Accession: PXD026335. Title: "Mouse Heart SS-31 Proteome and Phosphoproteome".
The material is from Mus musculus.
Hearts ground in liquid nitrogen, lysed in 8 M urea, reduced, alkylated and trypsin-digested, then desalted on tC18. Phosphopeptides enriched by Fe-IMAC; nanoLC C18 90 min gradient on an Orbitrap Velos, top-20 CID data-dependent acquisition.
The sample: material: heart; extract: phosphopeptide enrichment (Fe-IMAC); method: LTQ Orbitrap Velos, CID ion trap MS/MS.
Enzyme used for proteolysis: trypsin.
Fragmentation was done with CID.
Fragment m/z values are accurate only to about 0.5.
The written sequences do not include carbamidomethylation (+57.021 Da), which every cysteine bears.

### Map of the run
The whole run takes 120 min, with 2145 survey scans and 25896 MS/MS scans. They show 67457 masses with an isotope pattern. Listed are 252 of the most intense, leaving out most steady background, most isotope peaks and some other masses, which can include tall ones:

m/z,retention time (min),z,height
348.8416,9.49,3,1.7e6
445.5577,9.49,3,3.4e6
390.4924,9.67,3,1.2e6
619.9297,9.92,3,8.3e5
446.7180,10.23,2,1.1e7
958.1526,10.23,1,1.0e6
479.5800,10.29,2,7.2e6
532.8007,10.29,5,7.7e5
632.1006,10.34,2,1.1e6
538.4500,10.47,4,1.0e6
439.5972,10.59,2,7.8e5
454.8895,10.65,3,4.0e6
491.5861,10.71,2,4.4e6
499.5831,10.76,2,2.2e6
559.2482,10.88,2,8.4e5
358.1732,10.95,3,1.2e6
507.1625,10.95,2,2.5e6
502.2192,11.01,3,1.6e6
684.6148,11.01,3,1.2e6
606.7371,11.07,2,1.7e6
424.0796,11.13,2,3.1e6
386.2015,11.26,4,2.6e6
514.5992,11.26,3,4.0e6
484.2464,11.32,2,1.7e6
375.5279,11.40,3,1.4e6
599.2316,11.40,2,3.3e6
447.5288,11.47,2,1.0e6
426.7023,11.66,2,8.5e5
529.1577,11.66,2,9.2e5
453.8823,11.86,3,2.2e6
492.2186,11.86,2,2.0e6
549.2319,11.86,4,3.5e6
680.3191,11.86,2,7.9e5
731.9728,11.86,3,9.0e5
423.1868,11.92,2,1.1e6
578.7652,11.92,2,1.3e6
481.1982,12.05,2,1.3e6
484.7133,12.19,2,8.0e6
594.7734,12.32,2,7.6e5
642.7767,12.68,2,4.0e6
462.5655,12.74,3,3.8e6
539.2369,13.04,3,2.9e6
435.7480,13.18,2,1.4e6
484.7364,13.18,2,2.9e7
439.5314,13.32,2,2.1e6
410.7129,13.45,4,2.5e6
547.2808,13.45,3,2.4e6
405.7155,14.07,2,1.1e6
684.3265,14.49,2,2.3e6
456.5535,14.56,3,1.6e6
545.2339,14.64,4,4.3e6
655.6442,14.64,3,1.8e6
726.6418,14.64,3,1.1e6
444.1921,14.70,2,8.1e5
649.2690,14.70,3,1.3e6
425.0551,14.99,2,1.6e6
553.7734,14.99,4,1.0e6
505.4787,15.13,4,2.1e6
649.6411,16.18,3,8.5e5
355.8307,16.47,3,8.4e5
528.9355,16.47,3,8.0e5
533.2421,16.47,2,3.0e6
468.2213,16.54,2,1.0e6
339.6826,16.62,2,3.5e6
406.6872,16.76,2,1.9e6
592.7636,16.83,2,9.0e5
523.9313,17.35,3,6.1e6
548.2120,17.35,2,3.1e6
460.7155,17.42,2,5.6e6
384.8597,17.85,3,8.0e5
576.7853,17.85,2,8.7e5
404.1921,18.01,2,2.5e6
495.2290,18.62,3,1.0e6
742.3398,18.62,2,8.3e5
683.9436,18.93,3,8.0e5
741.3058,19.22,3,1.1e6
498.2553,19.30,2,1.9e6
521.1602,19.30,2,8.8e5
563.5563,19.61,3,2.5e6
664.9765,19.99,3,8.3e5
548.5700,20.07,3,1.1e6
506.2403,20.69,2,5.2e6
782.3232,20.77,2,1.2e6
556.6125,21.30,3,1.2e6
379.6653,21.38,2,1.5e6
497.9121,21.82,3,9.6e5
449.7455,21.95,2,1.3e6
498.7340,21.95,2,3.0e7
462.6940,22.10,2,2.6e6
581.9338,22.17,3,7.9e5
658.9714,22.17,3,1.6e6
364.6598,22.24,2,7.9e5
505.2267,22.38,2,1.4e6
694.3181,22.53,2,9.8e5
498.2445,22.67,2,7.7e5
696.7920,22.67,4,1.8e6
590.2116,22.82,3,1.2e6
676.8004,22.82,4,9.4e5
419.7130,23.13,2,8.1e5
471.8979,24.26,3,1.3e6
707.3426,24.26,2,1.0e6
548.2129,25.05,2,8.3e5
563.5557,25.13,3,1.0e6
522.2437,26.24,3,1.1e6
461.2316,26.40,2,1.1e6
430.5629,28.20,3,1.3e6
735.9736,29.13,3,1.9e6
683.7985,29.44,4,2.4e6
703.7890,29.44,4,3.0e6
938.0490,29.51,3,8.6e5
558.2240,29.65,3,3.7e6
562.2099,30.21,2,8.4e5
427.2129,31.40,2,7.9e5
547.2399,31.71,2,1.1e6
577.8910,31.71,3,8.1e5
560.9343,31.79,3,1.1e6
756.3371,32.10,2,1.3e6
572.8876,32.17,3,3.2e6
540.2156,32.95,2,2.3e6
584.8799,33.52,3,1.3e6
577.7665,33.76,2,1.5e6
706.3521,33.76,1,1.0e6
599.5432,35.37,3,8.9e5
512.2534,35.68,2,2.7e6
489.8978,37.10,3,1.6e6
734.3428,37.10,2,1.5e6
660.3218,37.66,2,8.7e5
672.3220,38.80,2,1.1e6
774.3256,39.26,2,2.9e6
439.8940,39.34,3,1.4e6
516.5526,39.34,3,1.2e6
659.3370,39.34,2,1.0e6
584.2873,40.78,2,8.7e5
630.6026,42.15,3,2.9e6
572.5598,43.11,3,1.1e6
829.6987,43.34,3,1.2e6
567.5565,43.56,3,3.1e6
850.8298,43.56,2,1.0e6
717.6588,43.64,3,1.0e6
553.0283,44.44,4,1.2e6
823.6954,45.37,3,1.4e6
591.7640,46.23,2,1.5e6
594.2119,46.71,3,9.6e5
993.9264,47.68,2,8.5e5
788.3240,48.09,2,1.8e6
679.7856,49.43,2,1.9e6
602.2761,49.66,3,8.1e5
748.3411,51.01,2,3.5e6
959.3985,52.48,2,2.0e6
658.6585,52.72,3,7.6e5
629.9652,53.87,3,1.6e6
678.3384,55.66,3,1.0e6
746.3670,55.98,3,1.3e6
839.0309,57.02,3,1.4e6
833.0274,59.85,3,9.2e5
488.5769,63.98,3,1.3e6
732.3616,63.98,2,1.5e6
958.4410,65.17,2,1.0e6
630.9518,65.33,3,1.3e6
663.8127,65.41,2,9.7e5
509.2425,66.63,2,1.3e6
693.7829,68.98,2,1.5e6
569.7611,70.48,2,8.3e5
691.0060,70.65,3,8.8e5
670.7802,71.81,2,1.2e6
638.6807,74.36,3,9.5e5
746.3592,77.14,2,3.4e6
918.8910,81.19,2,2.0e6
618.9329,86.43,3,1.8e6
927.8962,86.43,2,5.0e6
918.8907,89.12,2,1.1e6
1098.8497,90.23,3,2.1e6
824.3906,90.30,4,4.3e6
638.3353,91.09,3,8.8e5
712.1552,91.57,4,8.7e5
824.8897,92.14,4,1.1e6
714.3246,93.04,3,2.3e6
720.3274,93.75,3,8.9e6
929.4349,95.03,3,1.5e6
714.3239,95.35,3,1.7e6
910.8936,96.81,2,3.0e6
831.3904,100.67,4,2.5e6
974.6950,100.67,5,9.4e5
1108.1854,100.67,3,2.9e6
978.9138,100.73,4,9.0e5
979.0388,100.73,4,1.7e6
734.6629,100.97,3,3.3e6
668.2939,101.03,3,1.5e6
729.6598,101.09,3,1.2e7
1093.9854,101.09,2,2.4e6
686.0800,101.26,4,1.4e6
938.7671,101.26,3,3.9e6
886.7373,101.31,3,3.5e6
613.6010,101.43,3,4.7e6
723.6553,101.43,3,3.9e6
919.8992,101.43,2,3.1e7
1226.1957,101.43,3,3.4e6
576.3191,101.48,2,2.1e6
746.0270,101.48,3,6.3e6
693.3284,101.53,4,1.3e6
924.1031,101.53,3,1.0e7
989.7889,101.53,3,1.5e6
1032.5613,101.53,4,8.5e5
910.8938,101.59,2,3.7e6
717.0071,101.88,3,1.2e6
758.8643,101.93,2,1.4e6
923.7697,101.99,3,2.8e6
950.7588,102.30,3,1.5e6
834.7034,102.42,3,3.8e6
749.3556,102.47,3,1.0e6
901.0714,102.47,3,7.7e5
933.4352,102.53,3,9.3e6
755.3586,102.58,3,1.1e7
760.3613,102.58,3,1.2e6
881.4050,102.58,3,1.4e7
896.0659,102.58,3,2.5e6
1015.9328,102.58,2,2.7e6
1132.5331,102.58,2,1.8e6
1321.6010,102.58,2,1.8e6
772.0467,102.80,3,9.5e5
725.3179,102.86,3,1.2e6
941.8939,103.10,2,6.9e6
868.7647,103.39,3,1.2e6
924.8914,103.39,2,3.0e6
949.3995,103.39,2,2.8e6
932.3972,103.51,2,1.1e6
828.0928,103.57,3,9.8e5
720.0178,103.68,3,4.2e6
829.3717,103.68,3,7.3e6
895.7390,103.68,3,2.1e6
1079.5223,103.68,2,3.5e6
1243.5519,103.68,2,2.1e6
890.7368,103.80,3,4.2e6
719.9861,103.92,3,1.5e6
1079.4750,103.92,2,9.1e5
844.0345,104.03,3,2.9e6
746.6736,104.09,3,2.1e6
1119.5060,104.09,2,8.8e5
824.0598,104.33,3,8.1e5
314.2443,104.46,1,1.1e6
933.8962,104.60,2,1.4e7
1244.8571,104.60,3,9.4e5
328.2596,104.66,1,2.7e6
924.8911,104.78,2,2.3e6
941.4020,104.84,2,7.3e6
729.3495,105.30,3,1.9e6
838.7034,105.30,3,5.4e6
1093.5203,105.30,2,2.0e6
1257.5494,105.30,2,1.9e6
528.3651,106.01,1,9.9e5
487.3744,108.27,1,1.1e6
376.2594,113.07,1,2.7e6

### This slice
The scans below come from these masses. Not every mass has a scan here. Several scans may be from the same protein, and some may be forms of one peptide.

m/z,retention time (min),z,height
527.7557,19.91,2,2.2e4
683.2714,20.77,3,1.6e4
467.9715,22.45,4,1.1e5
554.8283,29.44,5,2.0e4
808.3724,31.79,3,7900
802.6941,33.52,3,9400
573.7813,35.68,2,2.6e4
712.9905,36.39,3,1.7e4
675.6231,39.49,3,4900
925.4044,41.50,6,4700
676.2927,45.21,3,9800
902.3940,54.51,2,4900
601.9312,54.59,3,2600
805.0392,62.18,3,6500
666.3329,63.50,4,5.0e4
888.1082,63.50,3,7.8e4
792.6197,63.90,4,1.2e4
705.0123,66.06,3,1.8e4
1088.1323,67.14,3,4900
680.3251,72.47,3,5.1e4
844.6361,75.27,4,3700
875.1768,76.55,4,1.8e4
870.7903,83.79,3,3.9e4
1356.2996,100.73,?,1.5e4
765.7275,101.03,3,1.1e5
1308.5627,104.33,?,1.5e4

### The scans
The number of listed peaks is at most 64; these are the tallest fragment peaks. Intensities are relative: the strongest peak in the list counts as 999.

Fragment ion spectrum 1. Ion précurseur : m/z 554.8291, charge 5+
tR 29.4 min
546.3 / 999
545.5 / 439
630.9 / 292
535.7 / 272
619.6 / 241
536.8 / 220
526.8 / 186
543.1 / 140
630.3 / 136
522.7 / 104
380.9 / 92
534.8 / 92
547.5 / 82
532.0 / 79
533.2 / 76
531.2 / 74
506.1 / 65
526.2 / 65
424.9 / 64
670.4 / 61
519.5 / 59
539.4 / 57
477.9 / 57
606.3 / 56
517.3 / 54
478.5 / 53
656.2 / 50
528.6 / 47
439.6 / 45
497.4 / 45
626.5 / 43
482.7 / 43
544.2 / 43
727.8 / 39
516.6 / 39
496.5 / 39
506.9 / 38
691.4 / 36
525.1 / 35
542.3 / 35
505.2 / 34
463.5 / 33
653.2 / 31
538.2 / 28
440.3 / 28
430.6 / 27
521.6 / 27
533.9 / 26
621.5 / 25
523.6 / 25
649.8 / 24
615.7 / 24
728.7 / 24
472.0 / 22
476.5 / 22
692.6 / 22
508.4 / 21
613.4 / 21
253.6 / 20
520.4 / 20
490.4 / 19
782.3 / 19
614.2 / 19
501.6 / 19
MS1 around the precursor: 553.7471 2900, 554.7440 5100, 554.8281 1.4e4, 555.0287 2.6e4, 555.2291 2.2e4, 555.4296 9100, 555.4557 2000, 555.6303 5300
Marked peaks: -
Candidates, best first: unassigned

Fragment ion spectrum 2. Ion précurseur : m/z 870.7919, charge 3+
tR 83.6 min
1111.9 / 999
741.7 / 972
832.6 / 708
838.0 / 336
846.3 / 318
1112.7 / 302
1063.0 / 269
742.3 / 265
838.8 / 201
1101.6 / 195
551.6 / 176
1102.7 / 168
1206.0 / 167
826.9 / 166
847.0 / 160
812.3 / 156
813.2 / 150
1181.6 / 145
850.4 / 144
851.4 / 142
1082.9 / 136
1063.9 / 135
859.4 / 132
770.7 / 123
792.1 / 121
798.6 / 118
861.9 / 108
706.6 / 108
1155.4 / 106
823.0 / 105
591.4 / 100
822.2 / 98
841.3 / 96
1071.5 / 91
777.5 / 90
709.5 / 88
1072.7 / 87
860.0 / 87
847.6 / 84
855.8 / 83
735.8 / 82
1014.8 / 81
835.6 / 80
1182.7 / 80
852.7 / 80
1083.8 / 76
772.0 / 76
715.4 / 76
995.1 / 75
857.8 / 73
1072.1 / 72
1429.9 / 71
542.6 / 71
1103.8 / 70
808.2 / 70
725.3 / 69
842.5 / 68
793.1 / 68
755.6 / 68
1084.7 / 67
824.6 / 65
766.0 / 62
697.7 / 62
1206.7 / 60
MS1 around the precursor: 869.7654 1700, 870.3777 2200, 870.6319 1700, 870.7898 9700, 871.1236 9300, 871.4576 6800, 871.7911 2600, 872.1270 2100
Marked peaks:
812.3 → y7
1181.6 → y11
591.4 → y11^2+
1014.8 → y20^2+
1111.9 → y22^2+ +PP
741.7 → y22^3+
1155.4 → y23^2+ +S
770.7 → y23^3+
1206.0 → y24^2+ +T
850.4 → b9
1429.9 → b15
715.4 → b15^2+
706.6 → b15-H2O^2+
838.0 → parent-H3PO4^3+
1182.7 → y11 13C
Candidates, best first: {"AETSPPPVAAKPVALPGSQGTS[Phospho]LNLK": 0.65, "AETSPPPVAAKPVALPGSQGT[Phospho]SLNLK": 0.20}
Localization is not certain.
Protein: Cordon-bleu protein-like 1 (Cobll1, Q3UMF0)

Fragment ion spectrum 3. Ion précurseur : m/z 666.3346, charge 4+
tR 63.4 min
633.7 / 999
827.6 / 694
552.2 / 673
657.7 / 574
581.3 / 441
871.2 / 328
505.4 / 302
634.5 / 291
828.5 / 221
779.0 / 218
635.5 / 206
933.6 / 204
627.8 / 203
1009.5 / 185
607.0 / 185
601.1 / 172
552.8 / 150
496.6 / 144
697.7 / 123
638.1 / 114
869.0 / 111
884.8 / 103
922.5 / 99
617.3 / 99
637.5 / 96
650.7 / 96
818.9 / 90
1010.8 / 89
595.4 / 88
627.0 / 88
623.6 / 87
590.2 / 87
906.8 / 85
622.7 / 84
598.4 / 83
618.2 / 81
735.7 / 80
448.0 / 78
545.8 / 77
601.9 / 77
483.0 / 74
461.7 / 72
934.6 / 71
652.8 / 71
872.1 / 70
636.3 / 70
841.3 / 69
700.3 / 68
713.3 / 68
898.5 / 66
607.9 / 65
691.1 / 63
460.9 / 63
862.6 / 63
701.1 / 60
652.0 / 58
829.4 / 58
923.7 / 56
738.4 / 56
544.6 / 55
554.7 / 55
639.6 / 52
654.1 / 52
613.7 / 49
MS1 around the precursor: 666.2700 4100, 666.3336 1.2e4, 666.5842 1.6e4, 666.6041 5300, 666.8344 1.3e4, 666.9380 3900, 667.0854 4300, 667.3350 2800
Marked peaks:
598.4 → y6
607.0 → y11^2+
735.7 → y14^2+ +AEG
779.0 → y15^2+ +S
827.6 → y16^2+ +P
552.2 → y16^3+
871.2 → y17^2+ +S
906.8 → y18^2+ +A
738.4 → b7
922.5 → b9 +LA
1009.5 → b10 +S
505.4 → b10^2+
697.7 → b14^2+
633.7 → b19^3+
581.3 → y17^3+ or y6-NH3
923.7 → b9 13C
Candidates, best first: {"AADRLPNLASPSAEGPPRPS[Phospho]PGTAPR": 0.90, "AADRLPNLASPSAEGPPRPSPGT[Phospho]APR": 0.05}
Localization is not certain.
Protein: Target of Myb1 membrane trafficking protein (Tom1, O88746)

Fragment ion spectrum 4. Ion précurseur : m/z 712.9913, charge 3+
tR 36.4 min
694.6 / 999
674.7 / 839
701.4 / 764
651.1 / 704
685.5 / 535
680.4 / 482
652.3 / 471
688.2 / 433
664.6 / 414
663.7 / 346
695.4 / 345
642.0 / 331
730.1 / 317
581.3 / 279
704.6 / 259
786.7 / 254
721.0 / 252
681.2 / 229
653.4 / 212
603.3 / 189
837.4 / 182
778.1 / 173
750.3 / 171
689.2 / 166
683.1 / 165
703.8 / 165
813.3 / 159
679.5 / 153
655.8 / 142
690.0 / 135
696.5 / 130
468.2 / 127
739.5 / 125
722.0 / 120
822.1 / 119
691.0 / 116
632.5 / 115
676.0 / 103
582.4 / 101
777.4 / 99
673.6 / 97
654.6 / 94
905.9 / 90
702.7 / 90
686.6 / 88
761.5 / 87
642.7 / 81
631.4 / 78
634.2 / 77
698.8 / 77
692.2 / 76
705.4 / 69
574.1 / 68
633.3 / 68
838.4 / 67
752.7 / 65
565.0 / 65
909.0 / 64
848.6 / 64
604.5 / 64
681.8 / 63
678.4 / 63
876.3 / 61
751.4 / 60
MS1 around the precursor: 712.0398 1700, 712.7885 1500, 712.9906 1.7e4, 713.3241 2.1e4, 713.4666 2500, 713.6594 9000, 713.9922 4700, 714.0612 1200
Marked peaks:
603.3 → y7
761.5 → y9 +GT
574.1 → y14^2+
651.1 → y16^2+ +PG
694.6 → y17^2+ +S
730.1 → y18^2+ +A
786.7 → y19^2+ +L
822.1 → y20^2+ +A
679.5 → b8
750.3 → b9 +A
837.4 → b10 +S
581.3 → b8-H3PO4
739.5 → b10-H3PO4
680.4 → parent-H3PO4^3+
582.4 → b8-H3PO4 13C
604.5 → y7 13C
751.4 → b9 13C
838.4 → b10 13C
Candidates, best first: {"AAS[Phospho]GGAALASPGPGSGSGTPTGSGGK": 0.85}
Protein: Ras-interacting protein 1 (Rasip1, Q3U0S6)

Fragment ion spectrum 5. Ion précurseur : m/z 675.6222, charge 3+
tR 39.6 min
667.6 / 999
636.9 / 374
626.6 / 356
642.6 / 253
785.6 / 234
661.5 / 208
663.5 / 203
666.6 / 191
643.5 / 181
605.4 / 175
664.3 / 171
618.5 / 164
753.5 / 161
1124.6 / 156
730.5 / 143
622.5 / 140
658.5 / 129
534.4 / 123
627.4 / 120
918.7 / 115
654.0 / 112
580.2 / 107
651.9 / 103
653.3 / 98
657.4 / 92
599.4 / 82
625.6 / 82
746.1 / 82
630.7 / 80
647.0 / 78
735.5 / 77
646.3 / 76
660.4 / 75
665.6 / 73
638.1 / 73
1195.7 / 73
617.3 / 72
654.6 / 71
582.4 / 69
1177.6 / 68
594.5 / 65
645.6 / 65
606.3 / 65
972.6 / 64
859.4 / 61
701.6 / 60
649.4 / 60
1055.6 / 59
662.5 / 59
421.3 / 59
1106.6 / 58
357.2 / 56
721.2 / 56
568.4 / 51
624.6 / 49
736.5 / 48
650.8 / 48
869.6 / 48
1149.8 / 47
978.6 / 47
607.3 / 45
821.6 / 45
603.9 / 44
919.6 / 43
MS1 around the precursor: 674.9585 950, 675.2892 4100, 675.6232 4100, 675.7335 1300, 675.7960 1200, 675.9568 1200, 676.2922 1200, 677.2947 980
Marked peaks:
421.3 → y3 +M[Oxidation]VR
534.4 → y4 +I
605.4 → y5 +A
821.6 → y7 +SE
785.6 → y14^2+
918.7 → y16^2+ +S[Phospho]V
746.1 → b14^2+
869.6 → y16-H3PO4^2+
357.2 → b4-H3PO4
636.9 → b12-H2O^2+
753.5 → b15-H3PO4^2+
661.5 → b13-H3PO4^2+ or y12-H2O^2+
642.6 → parent-H3PO4^3+
606.3 → y5 13C
Candidates, best first: {"STS[Phospho]VDDTDKSSSEAIM[Oxidation]VR at M+1": 0.35, "S[Phospho]TSVDDTDKSSSEAIM[Oxidation]VR at M+1": 0.10, "ST[Phospho]SVDDTDKSSSEAIM[Oxidation]VR at M+1": 0.05, "STSVDDTDKSS[Phospho]SEAIM[Oxidation]VR at M+1": 0.05}
Localization is not certain.
Protein: Cordon-bleu protein-like 1 (Cobll1, Q3UMF0), if the peptide is right

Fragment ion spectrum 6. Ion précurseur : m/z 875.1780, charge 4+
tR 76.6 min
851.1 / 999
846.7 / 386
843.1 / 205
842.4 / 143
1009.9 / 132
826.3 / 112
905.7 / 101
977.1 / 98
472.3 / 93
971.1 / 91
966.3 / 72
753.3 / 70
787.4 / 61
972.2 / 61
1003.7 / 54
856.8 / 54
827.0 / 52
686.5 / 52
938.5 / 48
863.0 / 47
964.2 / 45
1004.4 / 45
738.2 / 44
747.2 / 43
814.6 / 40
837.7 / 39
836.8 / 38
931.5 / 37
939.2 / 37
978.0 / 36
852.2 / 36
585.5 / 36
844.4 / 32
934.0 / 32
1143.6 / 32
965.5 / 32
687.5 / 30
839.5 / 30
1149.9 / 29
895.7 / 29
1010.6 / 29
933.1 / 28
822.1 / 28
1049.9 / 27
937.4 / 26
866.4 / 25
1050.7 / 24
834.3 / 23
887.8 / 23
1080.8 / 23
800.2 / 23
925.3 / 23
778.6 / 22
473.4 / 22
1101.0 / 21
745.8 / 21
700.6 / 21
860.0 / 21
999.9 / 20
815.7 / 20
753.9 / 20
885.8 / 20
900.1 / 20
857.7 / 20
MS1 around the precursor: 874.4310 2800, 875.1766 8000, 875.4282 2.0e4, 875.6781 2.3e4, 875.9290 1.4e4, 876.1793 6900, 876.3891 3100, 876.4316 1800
Marked peaks:
472.3 → y4
585.5 → y5 +L
686.5 → y6 +T
814.6 → y7 +Q
826.3 → y17^2+
1003.7 → b9
846.7 → b15^2+
843.1 → b24^3+
1009.9 → b29^3+
1143.6 → b11-H3PO4
977.1 → b29-H3PO4^3+
905.7 → b9-H3PO4 or b27-H3PO4^3+
851.1 → parent-H3PO4^4+
473.4 → y4 13C
687.5 → y6 13C
815.7 → y7 13C
Candidates, best first: {"AKVET[Phospho]PPLSAS[Phospho]PPQQRPPGPGTGDSAQTLPSLR": 0.40, "AKVETPPLS[Phospho]AS[Phospho]PPQQRPPGPGTGDSAQTLPSLR": 0.15, "AKVET[Phospho]PPLSASPPQQRPPGPGTGDS[Phospho]AQTLPSLR": 0.05, "AKVETPPLSAS[Phospho]PPQQRPPGPGTGDS[Phospho]AQTLPSLR": 0.05}
Localization is not certain.
Protein: TSC22 domain family protein 4 (Tsc22d4, Q9EQN3), if the peptide is right

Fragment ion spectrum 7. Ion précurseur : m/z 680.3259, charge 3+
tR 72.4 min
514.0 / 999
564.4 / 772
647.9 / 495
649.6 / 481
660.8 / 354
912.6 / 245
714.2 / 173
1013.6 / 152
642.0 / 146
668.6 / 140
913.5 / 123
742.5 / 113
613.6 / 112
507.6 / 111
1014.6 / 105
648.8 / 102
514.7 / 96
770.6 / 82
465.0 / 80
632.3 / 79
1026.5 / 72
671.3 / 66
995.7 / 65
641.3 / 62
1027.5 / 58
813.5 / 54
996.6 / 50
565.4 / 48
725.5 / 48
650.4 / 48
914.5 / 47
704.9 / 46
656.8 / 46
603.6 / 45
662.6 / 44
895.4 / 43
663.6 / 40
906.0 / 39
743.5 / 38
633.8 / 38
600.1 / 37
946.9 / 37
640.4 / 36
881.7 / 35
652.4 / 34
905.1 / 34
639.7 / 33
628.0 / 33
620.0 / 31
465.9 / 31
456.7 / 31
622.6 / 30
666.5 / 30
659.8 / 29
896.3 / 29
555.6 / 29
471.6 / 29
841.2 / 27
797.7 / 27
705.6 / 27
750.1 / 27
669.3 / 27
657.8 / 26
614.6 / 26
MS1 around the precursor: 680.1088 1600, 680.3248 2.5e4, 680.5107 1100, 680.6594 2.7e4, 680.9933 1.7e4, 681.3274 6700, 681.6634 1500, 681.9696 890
Marked peaks:
1026.5 → y8
514.0 → y8^2+
564.4 → y9^2+ +T
649.6 → y11^2+ +AV
714.2 → y12^2+ +E
770.6 → y13^2+ +L
742.5 → b7
813.5 → b8 +A
912.6 → b9 +V
1013.6 → b10 +T
507.6 → b10^2+
613.6 → b6 or y10^2+
647.9 → parent-H3PO4^3+
743.5 → b7 13C
1014.6 → b10 13C
1027.5 → y8 13C
Candidates, best first: {"VNQSALEAVTPS[Phospho]PSFQQR": 0.75, "VNQSALEAVTPSPS[Phospho]FQQR": 0.15}
Localization is not certain.
Protein: DCC-interacting protein 13-alpha (Appl1, Q8K3H0)

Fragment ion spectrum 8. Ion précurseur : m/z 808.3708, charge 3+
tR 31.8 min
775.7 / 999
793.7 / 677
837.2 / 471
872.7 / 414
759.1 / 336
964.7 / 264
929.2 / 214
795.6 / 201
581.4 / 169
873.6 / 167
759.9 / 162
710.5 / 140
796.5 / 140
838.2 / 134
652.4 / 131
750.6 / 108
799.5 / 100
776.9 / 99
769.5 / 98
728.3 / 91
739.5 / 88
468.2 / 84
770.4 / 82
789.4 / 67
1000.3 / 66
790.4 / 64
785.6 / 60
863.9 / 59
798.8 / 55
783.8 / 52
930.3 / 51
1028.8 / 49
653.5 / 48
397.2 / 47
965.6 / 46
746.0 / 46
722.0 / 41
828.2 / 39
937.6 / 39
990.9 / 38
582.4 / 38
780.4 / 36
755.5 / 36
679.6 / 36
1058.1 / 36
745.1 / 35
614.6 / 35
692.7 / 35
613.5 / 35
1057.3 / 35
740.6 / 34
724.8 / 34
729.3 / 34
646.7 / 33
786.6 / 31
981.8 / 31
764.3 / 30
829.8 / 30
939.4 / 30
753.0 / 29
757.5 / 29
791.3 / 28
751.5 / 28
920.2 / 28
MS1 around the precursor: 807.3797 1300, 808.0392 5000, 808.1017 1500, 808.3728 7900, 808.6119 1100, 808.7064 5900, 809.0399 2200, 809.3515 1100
Marked peaks:
793.7 → y18^2+
872.7 → y20^2+ +AS
929.2 → y21^2+ +L
964.7 → y22^2+ +A
397.2 → b6-H3PO4
468.2 → b7-H3PO4
581.4 → b8-H3PO4
652.4 → b9-H3PO4
739.5 → b10-H3PO4
759.1 → b19-H2O^2+
837.2 → y19^2+ or b10
775.7 → parent-H3PO4^3+
582.4 → b8-H3PO4 13C
653.5 → b9-H3PO4 13C
740.6 → b10-H3PO4 13C
Candidates, best first: {"AAS[Phospho]GGAALASPGPGSGSGTPTGSGGKER at M+1": 0.80}
Protein: Ras-interacting protein 1 (Rasip1, Q3U0S6), if the peptide is right

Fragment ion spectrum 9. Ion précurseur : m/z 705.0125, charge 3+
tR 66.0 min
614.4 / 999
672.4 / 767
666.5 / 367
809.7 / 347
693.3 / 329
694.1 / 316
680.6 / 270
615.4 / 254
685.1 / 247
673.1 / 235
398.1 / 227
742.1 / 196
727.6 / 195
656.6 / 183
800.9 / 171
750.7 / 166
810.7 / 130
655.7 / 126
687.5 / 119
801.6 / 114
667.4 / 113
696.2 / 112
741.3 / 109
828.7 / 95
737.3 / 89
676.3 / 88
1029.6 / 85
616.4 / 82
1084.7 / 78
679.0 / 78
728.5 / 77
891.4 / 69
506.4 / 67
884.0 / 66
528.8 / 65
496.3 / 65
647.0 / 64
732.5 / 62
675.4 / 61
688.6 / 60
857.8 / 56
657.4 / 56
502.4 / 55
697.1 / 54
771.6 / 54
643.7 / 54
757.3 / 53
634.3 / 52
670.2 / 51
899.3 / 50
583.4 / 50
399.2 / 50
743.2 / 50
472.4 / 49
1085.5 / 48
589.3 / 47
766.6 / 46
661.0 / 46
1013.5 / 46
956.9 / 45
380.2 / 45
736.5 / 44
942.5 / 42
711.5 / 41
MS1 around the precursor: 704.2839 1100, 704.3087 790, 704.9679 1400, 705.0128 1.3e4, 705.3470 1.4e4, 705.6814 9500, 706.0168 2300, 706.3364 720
Marked peaks:
614.4 → y6
727.6 → y7 +L
828.7 → y8 +T
942.5 → y9 +N
1029.6 → y10 +S
809.7 → y15^2+
496.3 → b4
583.4 → b5 +S
711.5 → b6 +K
1084.7 → b9 +PYI
694.1 → b12^2+ +SNT
750.7 → b13^2+ +L
685.1 → b12-H2O^2+
672.4 → parent-H3PO4^3+
615.4 → y6 13C
728.5 → y7 13C
1085.5 → b9 13C
Candidates, best first: {"S[Phospho]NTISKPYISNTLPSDAPK": 0.35, "SNT[Phospho]ISKPYISNTLPSDAPK": 0.20, "SNTISKPYIS[Phospho]NTLPSDAPK": 0.15, "SNTIS[Phospho]KPYISNTLPSDAPK": 0.10}
Localization is not certain.
Protein: Cordon-bleu protein-like 1 (Cobll1, Q3UMF0), if the peptide is right

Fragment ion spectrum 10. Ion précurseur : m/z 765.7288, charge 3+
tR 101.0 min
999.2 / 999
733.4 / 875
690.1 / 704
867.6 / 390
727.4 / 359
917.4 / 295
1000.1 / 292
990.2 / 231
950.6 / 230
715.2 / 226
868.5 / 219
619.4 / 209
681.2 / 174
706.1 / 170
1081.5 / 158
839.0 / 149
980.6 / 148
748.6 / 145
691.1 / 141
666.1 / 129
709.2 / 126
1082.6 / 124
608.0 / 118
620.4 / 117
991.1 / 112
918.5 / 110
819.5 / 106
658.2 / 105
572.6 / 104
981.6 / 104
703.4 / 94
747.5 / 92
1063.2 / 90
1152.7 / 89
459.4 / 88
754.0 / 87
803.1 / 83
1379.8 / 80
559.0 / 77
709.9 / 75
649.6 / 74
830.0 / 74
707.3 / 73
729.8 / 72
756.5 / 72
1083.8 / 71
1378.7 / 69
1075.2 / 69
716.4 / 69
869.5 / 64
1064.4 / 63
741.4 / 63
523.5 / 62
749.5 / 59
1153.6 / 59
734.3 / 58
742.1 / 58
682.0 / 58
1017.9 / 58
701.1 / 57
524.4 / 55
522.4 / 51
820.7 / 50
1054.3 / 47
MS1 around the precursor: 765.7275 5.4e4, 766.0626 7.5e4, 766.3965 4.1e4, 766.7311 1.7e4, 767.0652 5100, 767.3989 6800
Marked peaks:
522.4 → y4
619.4 → y5 +P
867.6 → y7 +TF
980.6 → y8 +L
1081.5 → y9 +T
1152.7 → y10 +A
1378.7 → y12 +PE
690.1 → y12^2+
803.1 → y14^2+ +PE
950.6 → y16^2+ +KS[Phospho]
999.2 → y17^2+ +P
1063.2 → y18^2+ +K
709.2 → y18^3+
917.4 → b8
572.6 → b10^2+ +PE
608.0 → b11^2+ +A
658.2 → b12^2+ +T
715.2 → b13^2+ +L
839.0 → b15^2+ +TF
1017.9 → b18^2+ +PFL
1075.2 → b19^2+ +D
990.2 → y17-H2O^2+
819.5 → b8-H3PO4
523.5 → b10-H3PO4^2+
559.0 → b11-H3PO4^2+
666.1 → b13-H3PO4^2+
706.1 → b13-H2O^2+
756.5 → b14-H2O^2+
830.0 → b15-H2O^2+
733.4 → parent-H3PO4^3+
820.7 → b8-H3PO4 13C
868.5 → y7 13C
918.5 → b8 13C
981.6 → y8 13C
1082.6 → y9 13C
1153.6 → y10 13C
Candidates, best first: {"VAKPKS[Phospho]PEPEATLTFPFLDK": 0.99}
Protein: LIM and calponin homology domains-containing protein 1 (Limch1, Q3UH68)

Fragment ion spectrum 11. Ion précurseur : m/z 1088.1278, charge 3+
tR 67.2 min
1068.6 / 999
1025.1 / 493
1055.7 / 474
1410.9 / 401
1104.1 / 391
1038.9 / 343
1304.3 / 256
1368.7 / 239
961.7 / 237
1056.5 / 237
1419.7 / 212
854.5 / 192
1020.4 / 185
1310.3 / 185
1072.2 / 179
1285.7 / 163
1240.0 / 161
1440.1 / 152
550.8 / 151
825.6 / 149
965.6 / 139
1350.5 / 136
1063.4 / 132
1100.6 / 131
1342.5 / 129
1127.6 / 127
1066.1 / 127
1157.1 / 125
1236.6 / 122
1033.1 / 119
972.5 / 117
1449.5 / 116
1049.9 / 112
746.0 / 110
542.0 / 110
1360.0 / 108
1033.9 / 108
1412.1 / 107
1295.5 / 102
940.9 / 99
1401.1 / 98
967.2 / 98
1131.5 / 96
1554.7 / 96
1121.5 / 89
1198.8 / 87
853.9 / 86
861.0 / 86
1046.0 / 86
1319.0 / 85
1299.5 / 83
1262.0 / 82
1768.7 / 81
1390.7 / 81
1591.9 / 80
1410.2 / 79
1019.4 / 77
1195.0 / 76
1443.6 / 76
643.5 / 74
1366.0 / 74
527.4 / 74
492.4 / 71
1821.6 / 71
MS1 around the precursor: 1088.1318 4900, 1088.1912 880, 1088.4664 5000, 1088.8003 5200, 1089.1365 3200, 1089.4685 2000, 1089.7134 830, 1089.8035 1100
Marked peaks:
1100.6 → y9
550.8 → y9^2+
825.6 → y14^2+
853.9 → y15^2+ +G
1068.6 → y19^2+
1104.1 → y20^2+ +A
1240.0 → y23^2+ +EAA
1304.3 → y24^2+ +E
1368.7 → y25^2+ +E
527.4 → b5
1127.6 → b11
1038.9 → b20^2+
1019.4 → y19-H3PO4^2+
1410.2 → y26-H2O^2+
1033.1 → y18^2+ or b21-H3PO4^2+
1055.7 → parent-H3PO4^3+
Candidates, best first: {"[Gln->pyro-Glu]-QSQVTEEEAAAAQTEGPST[Phospho]PSSFPAQEEHR": 0.40, "[Gln->pyro-Glu]-QSQVTEEEAAAAQTEGPS[Phospho]TPSSFPAQEEHR": 0.20, "[Gln->pyro-Glu]-QSQVTEEEAAAAQTEGPSTPS[Phospho]SFPAQEEHR": 0.15, "[Gln->pyro-Glu]-QSQVTEEEAAAAQTEGPSTPSS[Phospho]FPAQEEHR": 0.05}
Localization is not certain.
Protein: A-kinase anchor protein 12 (Akap12, Q9WTQ5)

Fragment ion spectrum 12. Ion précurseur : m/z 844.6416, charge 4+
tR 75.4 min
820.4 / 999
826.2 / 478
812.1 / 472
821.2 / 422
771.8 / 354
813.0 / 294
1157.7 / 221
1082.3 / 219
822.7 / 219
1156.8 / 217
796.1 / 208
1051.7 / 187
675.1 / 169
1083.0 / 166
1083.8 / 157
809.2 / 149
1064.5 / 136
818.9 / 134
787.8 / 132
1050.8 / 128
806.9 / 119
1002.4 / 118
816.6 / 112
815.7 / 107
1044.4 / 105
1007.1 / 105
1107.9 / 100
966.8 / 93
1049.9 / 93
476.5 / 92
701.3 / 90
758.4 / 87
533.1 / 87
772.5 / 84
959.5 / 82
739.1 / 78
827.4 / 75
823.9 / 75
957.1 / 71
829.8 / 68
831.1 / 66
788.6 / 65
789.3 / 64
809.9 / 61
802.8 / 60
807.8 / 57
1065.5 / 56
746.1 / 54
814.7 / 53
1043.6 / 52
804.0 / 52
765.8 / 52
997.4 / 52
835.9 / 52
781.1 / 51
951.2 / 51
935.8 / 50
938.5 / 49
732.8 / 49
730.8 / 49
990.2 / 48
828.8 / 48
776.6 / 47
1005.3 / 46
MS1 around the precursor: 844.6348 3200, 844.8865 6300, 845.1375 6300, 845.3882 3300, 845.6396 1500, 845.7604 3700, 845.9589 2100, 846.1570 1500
Marked peaks:
675.1 → y13^2+
758.4 → y14^2+ +S[Phospho]
815.7 → y15^2+ +D
1002.4 → y19^2+
1156.8 → y22^2+ +PNP
771.8 → y22^3+
809.2 → y23^3+ +L
1007.1 → y28^3+
1082.3 → y30^3+ +PE
701.3 → b6
476.5 → b8^2+ +LH
1064.5 → b9 +L
533.1 → b9^2+
1107.9 → y21^2+ or y22-H3PO4^2+
1065.5 → b9 13C
Candidates, best first: {"MPETNQLHLPNPSSQADS[Phospho]PSSEKSPGSTPFK": 0.70, "MPETNQLHLPNPSS[Phospho]QADSPSSEKSPGSTPFK": 0.05}
Localization is not certain.
Protein: LIM and calponin homology domains-containing protein 1 (Limch1, Q3UH68), if the peptide is right

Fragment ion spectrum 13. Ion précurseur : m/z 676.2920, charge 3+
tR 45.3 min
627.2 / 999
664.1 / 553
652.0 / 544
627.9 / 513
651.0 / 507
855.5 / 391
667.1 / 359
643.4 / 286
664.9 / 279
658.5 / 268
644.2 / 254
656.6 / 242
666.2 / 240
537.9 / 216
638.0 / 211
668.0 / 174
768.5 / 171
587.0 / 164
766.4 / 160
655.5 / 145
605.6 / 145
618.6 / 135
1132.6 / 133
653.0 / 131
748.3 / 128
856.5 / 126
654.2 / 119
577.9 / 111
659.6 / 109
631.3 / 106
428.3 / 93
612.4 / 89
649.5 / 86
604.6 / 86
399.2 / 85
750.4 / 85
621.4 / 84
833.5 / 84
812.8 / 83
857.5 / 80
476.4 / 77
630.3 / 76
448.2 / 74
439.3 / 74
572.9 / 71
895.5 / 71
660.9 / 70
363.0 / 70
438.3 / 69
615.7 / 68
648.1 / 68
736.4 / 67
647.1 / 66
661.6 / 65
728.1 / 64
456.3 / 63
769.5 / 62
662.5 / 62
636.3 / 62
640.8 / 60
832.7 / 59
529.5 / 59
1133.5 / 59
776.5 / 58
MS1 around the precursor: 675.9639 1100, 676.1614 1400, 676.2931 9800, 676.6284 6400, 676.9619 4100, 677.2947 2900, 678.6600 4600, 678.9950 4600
Marked peaks:
476.4 → y4
768.5 → y6 +YE
855.5 → y7 +S
1132.6 → y10 +GGY
631.3 → y11^2+ +E
766.4 → b6
895.5 → b7 +E
448.2 → b7^2+
587.0 → b10^2+ +GGY
630.3 → b11^2+ +S
776.5 → b13^2+ +YE
750.4 → y6-H2O
529.5 → y9-H2O^2+
748.3 → b6-H2O
399.2 → b7-H3PO4^2+
456.3 → b9-H3PO4^2+
537.9 → b10-H3PO4^2+
577.9 → b10-H2O^2+
621.4 → b11-H2O^2+
769.5 → y6 13C
856.5 → y7 13C
1133.5 → y10 13C
Candidates, best first: {"TTRT[Phospho]PEEGGYSYEISEK": 0.65, "TT[Phospho]RTPEEGGYSYEISEK": 0.15, "T[Phospho]TRTPEEGGYSYEISEK": 0.15}
Localization is not certain.
Protein: Microtubule-associated protein 1B (Map1b, P14873)

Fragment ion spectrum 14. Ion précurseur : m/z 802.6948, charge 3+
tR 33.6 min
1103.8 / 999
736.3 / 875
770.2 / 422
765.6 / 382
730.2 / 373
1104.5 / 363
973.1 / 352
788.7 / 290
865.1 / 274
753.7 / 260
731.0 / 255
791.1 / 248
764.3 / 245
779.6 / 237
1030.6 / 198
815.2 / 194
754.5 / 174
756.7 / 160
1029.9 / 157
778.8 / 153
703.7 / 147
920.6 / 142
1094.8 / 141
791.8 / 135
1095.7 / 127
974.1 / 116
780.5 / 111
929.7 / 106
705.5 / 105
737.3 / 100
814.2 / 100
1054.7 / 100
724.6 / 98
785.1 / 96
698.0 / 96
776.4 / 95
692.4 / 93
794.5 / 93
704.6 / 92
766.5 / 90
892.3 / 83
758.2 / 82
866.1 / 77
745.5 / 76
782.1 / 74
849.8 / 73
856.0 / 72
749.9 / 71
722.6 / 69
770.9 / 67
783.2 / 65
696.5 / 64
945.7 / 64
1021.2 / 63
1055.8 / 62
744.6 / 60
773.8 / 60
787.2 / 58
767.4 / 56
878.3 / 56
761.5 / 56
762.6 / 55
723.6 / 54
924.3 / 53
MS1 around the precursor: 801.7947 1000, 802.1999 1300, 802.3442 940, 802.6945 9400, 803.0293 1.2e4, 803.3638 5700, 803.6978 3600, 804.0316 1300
Marked peaks:
692.4 → y6
878.3 → y8 +VS
865.1 → y15^2+
929.7 → y16^2+ +E
973.1 → y17^2+ +S
1029.9 → y18^2+ +N
1103.8 → y19^2+ +F
736.3 → y19^3+
814.2 → y14^2+ or b14^2+
770.2 → parent-H3PO4^3+
Candidates, best first: {"TVFNSETPSRQNS[Phospho]VSSNTSQR": 0.35, "TVFNSET[Phospho]PSRQNSVSSNTSQR": 0.30, "TVFNSETPS[Phospho]RQNSVSSNTSQR": 0.10, "TVFNSETPSRQNSVS[Phospho]SNTSQR": 0.10}
Localization is not certain.
Protein: Target of Myb1 membrane trafficking protein (Tom1, O88746)

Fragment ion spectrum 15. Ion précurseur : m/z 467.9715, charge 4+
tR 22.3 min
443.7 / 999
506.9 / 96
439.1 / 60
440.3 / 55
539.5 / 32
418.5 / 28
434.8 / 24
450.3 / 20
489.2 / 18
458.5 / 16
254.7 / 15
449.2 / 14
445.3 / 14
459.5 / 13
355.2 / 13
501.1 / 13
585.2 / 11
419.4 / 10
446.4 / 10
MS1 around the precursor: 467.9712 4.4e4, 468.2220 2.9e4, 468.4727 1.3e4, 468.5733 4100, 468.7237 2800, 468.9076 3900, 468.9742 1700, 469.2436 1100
Marked peaks:
434.8 → y11-H3PO4^3+
506.9 → y13-H3PO4^3+
443.7 → parent-H3PO4^4+
Candidates, best first: {"RPSES[Phospho]DKEEELDKVK": 0.30, "RPS[Phospho]ESDKEEELDKVK": 0.25}
Localization is not certain.
Protein: A-kinase anchor protein 12 (Akap12, Q9WTQ5), if the peptide is right

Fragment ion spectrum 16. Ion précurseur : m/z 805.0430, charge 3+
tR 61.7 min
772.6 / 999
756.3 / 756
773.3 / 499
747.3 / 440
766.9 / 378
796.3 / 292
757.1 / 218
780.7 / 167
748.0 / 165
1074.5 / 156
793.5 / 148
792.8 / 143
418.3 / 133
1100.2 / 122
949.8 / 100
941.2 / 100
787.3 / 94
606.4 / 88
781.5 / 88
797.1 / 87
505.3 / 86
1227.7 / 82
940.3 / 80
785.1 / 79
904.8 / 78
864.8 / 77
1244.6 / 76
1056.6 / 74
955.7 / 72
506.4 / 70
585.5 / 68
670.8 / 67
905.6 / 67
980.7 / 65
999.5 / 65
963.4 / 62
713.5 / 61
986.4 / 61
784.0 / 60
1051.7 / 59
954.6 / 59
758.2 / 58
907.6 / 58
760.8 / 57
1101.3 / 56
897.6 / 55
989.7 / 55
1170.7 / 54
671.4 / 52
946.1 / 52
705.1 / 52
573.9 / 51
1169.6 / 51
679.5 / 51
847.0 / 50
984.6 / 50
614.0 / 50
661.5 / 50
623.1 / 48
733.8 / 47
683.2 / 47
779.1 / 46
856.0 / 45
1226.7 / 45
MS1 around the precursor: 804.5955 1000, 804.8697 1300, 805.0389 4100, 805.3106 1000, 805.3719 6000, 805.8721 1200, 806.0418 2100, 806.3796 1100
Marked peaks:
418.3 → y4
505.3 → y5 +S
606.4 → y6 +T
907.6 → y9 +DGE
1074.5 → y10 +S[Phospho]
1244.6 → y12 +GI
623.1 → y12^2+
679.5 → y13^2+ +L
1100.2 → y21^2+
1056.6 → b10
1169.6 → b11 +L
1226.7 → b12 +G
573.9 → y12-H3PO4^2+
766.9 → y16-H3PO4^2+
705.1 → b14-H3PO4^2+
949.8 → b19-H3PO4^2+
772.6 → parent-H3PO4^3+
Candidates, best first: {"ITVEKDPDSALGIS[Phospho]DGETSPSSK": 0.98}
Protein: Cordon-bleu protein-like 1 (Cobll1, Q3UMF0)

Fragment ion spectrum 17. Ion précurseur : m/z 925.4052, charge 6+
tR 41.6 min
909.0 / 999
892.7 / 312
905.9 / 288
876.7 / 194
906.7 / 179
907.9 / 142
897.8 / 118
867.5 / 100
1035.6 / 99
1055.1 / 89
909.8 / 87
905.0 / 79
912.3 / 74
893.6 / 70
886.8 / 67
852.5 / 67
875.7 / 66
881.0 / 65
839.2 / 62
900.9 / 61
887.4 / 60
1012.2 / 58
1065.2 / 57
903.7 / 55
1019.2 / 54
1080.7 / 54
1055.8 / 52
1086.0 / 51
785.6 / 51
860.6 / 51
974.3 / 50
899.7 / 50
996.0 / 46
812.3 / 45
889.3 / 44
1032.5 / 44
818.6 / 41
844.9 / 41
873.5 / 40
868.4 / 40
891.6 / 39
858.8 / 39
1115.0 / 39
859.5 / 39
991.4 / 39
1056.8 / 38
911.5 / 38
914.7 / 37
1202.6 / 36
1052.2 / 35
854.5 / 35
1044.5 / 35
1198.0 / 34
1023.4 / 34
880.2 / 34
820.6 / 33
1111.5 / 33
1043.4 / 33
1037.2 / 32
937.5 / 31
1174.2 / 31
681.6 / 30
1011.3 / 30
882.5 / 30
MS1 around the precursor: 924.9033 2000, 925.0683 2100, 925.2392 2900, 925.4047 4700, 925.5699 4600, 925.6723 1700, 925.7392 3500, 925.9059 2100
Marked peaks: -
Candidates, best first: unassigned

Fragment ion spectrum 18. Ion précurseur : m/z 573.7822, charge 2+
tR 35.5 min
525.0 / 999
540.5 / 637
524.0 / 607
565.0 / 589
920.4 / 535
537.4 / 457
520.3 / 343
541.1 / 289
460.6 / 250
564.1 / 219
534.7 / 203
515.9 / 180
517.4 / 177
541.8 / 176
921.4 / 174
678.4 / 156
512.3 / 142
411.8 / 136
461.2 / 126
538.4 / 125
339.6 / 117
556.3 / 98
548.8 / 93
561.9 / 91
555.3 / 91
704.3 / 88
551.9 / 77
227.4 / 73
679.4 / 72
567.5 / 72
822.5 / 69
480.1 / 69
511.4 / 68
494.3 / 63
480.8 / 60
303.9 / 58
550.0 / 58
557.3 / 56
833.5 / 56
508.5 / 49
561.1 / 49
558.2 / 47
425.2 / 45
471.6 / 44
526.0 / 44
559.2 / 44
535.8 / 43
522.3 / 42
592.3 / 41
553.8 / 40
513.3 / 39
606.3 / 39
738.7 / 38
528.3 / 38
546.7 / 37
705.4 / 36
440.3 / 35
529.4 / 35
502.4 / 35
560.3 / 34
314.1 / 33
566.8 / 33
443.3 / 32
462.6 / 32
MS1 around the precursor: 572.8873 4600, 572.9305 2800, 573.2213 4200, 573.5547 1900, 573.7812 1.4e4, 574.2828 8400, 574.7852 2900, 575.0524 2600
Marked peaks:
440.3 → y4
537.4 → y5 +P
704.3 → y6 +S[Phospho]
833.5 → y7 +E
920.4 → y8 +S
460.6 → y8^2+
517.4 → y9^2+ +L
227.4 → b2 +IL
314.1 → b3 +S
443.3 → b4 +E
520.3 → y5-NH3
606.3 → y6-H3PO4
822.5 → y8-H3PO4
411.8 → y8-H3PO4^2+
425.2 → b4-H2O
512.3 → b5-H3PO4
592.3 → b5-H2O
525.0 → parent-H3PO4^2+
565.0 → parent-H2O^2+
513.3 → b5-H3PO4 13C
538.4 → y5 13C
705.4 → y6 13C
921.4 → y8 13C
Candidates, best first: {"ILSES[Phospho]PPPAR": 0.99}
Protein: Tripartite motif-containing protein 72 (Trim72, Q1XH17)

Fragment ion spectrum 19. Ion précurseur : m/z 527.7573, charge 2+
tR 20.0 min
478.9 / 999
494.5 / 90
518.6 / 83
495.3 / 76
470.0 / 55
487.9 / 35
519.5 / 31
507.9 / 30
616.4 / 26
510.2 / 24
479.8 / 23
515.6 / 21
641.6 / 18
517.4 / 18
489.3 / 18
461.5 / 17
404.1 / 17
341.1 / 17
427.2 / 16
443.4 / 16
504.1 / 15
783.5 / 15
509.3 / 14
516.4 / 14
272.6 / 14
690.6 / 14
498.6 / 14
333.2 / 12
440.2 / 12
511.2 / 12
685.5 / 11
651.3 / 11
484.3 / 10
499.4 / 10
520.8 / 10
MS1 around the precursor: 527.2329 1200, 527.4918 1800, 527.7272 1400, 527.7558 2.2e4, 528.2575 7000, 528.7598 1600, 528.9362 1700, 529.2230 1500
Marked peaks:
616.4 → y6
685.5 → y7-H3PO4
440.2 → b4-H3PO4
510.2 → a4
478.9 → parent-H3PO4^2+
518.6 → parent-H2O^2+
Candidates, best first: {"RDS[Phospho]VLAASR": 0.70}
Protein: Inositol 1,4,5-trisphosphate-gated calcium channel ITPR1 (Itpr1, P11881), if the peptide is right

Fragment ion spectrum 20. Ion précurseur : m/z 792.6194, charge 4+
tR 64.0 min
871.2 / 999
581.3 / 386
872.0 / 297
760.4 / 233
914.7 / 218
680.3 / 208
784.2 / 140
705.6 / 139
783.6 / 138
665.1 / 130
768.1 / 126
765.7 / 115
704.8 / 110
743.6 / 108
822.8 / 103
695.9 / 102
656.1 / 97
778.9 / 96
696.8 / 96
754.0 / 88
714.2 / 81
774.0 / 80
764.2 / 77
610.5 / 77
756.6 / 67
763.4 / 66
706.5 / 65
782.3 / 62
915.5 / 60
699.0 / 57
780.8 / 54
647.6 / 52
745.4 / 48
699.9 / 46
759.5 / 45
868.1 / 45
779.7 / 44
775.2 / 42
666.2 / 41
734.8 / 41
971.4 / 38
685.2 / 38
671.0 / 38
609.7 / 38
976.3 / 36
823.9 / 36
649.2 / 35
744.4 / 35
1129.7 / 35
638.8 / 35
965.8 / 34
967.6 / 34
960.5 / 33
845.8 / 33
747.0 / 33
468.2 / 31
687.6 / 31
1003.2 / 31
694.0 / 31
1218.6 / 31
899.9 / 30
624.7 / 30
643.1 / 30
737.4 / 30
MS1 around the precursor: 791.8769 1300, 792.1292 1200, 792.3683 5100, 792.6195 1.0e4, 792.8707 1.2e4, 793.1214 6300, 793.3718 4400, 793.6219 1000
Marked peaks:
765.7 → y18^2+
822.8 → y20^2+ +GG
871.2 → y21^2+ +P
581.3 → y21^3+
914.7 → y22^2+ +S
680.3 → y24^3+ +PL
714.2 → b13^2+
760.4 → y8-H2O
468.2 → b4-H3PO4
665.1 → b13-H3PO4^2+
768.1 → parent-H3PO4^4+
Candidates, best first: {"RES[Phospho]LTSFGNGPLSPGGPSKPGGGGGGPGSSSTSR at M+1": 0.25, "RESLT[Phospho]SFGN[Deamidated]GPLSPGGPSKPGGGGGGPGSSSTSR": 0.15, "RESLTS[Phospho]FGNGPLSPGGPSKPGGGGGGPGSSSTSR at M+1": 0.05, "RESLTSFGNGPLS[Phospho]PGGPSKPGGGGGGPGSSSTSR at M+1": 0.05}
Protein: Inositol 1,4,5-trisphosphate-gated calcium channel ITPR1 (Itpr1, P11881), if the peptide is right

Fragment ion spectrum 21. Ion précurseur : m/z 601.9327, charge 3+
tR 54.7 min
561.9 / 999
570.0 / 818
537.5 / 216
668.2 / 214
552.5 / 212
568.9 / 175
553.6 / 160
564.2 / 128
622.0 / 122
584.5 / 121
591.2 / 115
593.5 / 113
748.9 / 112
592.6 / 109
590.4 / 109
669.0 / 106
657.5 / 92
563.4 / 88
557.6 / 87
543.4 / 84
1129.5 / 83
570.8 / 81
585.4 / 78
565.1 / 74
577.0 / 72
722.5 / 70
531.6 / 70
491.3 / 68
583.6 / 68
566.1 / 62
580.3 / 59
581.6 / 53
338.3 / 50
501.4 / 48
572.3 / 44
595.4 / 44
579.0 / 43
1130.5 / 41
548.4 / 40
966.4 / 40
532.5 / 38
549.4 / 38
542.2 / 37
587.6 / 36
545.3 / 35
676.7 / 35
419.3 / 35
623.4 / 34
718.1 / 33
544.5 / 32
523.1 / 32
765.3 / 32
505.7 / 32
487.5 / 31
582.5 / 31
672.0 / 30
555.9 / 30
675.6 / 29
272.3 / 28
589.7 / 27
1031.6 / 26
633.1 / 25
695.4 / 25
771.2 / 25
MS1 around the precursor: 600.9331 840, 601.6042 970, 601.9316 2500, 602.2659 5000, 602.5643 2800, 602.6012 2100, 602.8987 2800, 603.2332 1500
Marked peaks:
491.3 → y4
561.9 → y5 +A
675.6 → y6 +L
1129.5 → b11
622.0 → b12^2+ +L
657.5 → b13^2+ +A
765.3 → b15^2+ +ES
668.2 → y13-H3PO4^2+
1031.6 → b11-H3PO4
1130.5 → b11 13C
Candidates, best first: {"AGLEQGS[Phospho]DAGYLAESQK": 0.90}
Protein: Trifunctional enzyme subunit alpha, mitochondrial (Hadha, Q8BMS1)

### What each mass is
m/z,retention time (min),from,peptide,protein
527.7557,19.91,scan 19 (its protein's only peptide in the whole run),RDS[Phospho]VLAASR (uncertain),"Itpr1, if the peptide is right (rests on one peptide)"
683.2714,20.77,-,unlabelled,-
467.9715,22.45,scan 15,RPSES[Phospho]DKEEELDKVK (only a guess),"Akap12, if the peptide is right"
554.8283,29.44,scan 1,unlabelled,-
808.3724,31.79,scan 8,AAS[Phospho]GGAALASPGPGSGSGTPTGSGGKER at M+1 (uncertain),"Rasip1, if the peptide is right"
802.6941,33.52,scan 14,TVFNSETPSRQNS[Phospho]VSSNTSQR (site uncertain),Tom1
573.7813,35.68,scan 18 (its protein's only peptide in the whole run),ILSES[Phospho]PPPAR,Trim72 (rests on one peptide)
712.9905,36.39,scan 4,AAS[Phospho]GGAALASPGPGSGSGTPTGSGGK,Rasip1
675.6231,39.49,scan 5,STS[Phospho]VDDTDKSSSEAIM[Oxidation]VR at M+1 (only a guess),"Cobll1, if the peptide is right"
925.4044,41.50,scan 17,unlabelled,-
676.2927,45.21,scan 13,TTRT[Phospho]PEEGGYSYEISEK (site uncertain),Map1b
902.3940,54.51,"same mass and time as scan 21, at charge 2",AGLEQGS[Phospho]DAGYLAESQK,Hadha
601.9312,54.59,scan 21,AGLEQGS[Phospho]DAGYLAESQK,Hadha
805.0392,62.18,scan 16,ITVEKDPDSALGIS[Phospho]DGETSPSSK,Cobll1
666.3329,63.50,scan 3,AADRLPNLASPSAEGPPRPS[Phospho]PGTAPR (site uncertain),Tom1
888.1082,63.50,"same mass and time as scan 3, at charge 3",AADRLPNLASPSAEGPPRPS[Phospho]PGTAPR (site uncertain),Tom1
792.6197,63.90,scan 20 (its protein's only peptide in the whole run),RES[Phospho]LTSFGNGPLSPGGPSKPGGGGGGPGSSSTSR at M+1 (only a guess),"Itpr1, if the peptide is right (rests on one peptide)"
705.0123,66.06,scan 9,S[Phospho]NTISKPYISNTLPSDAPK (only a guess),"Cobll1, if the peptide is right"
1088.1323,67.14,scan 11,[Gln->pyro-Glu]-QSQVTEEEAAAAQTEGPST[Phospho]PSSFPAQEEHR (site uncertain),Akap12
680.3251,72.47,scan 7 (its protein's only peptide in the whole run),VNQSALEAVTPS[Phospho]PSFQQR (site uncertain),Appl1 (rests on one peptide)
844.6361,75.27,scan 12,MPETNQLHLPNPSSQADS[Phospho]PSSEKSPGSTPFK (uncertain),"Limch1, if the peptide is right"
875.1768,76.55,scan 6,AKVET[Phospho]PPLSAS[Phospho]PPQQRPPGPGTGDSAQTLPSLR (only a guess),"Tsc22d4, if the peptide is right"
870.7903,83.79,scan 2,AETSPPPVAAKPVALPGSQGTS[Phospho]LNLK (site uncertain),Cobll1
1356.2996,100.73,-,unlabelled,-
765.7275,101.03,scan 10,VAKPKS[Phospho]PEPEATLTFPFLDK,Limch1
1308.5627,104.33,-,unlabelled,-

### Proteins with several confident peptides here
- Scans 2 and 16: 2 peptides of Cordon-bleu protein-like 1 (Cobll1, Q3UMF0). These scans cover residues 533-555 and 1089-1114 of its 1273 residues. Scans 5 and 9 may belong here too.
- Scans 3 and 14: 2 peptides of Target of Myb1 membrane trafficking protein (Tom1, O88746). These scans cover residues 168-188 and 453-478 of its 492 residues.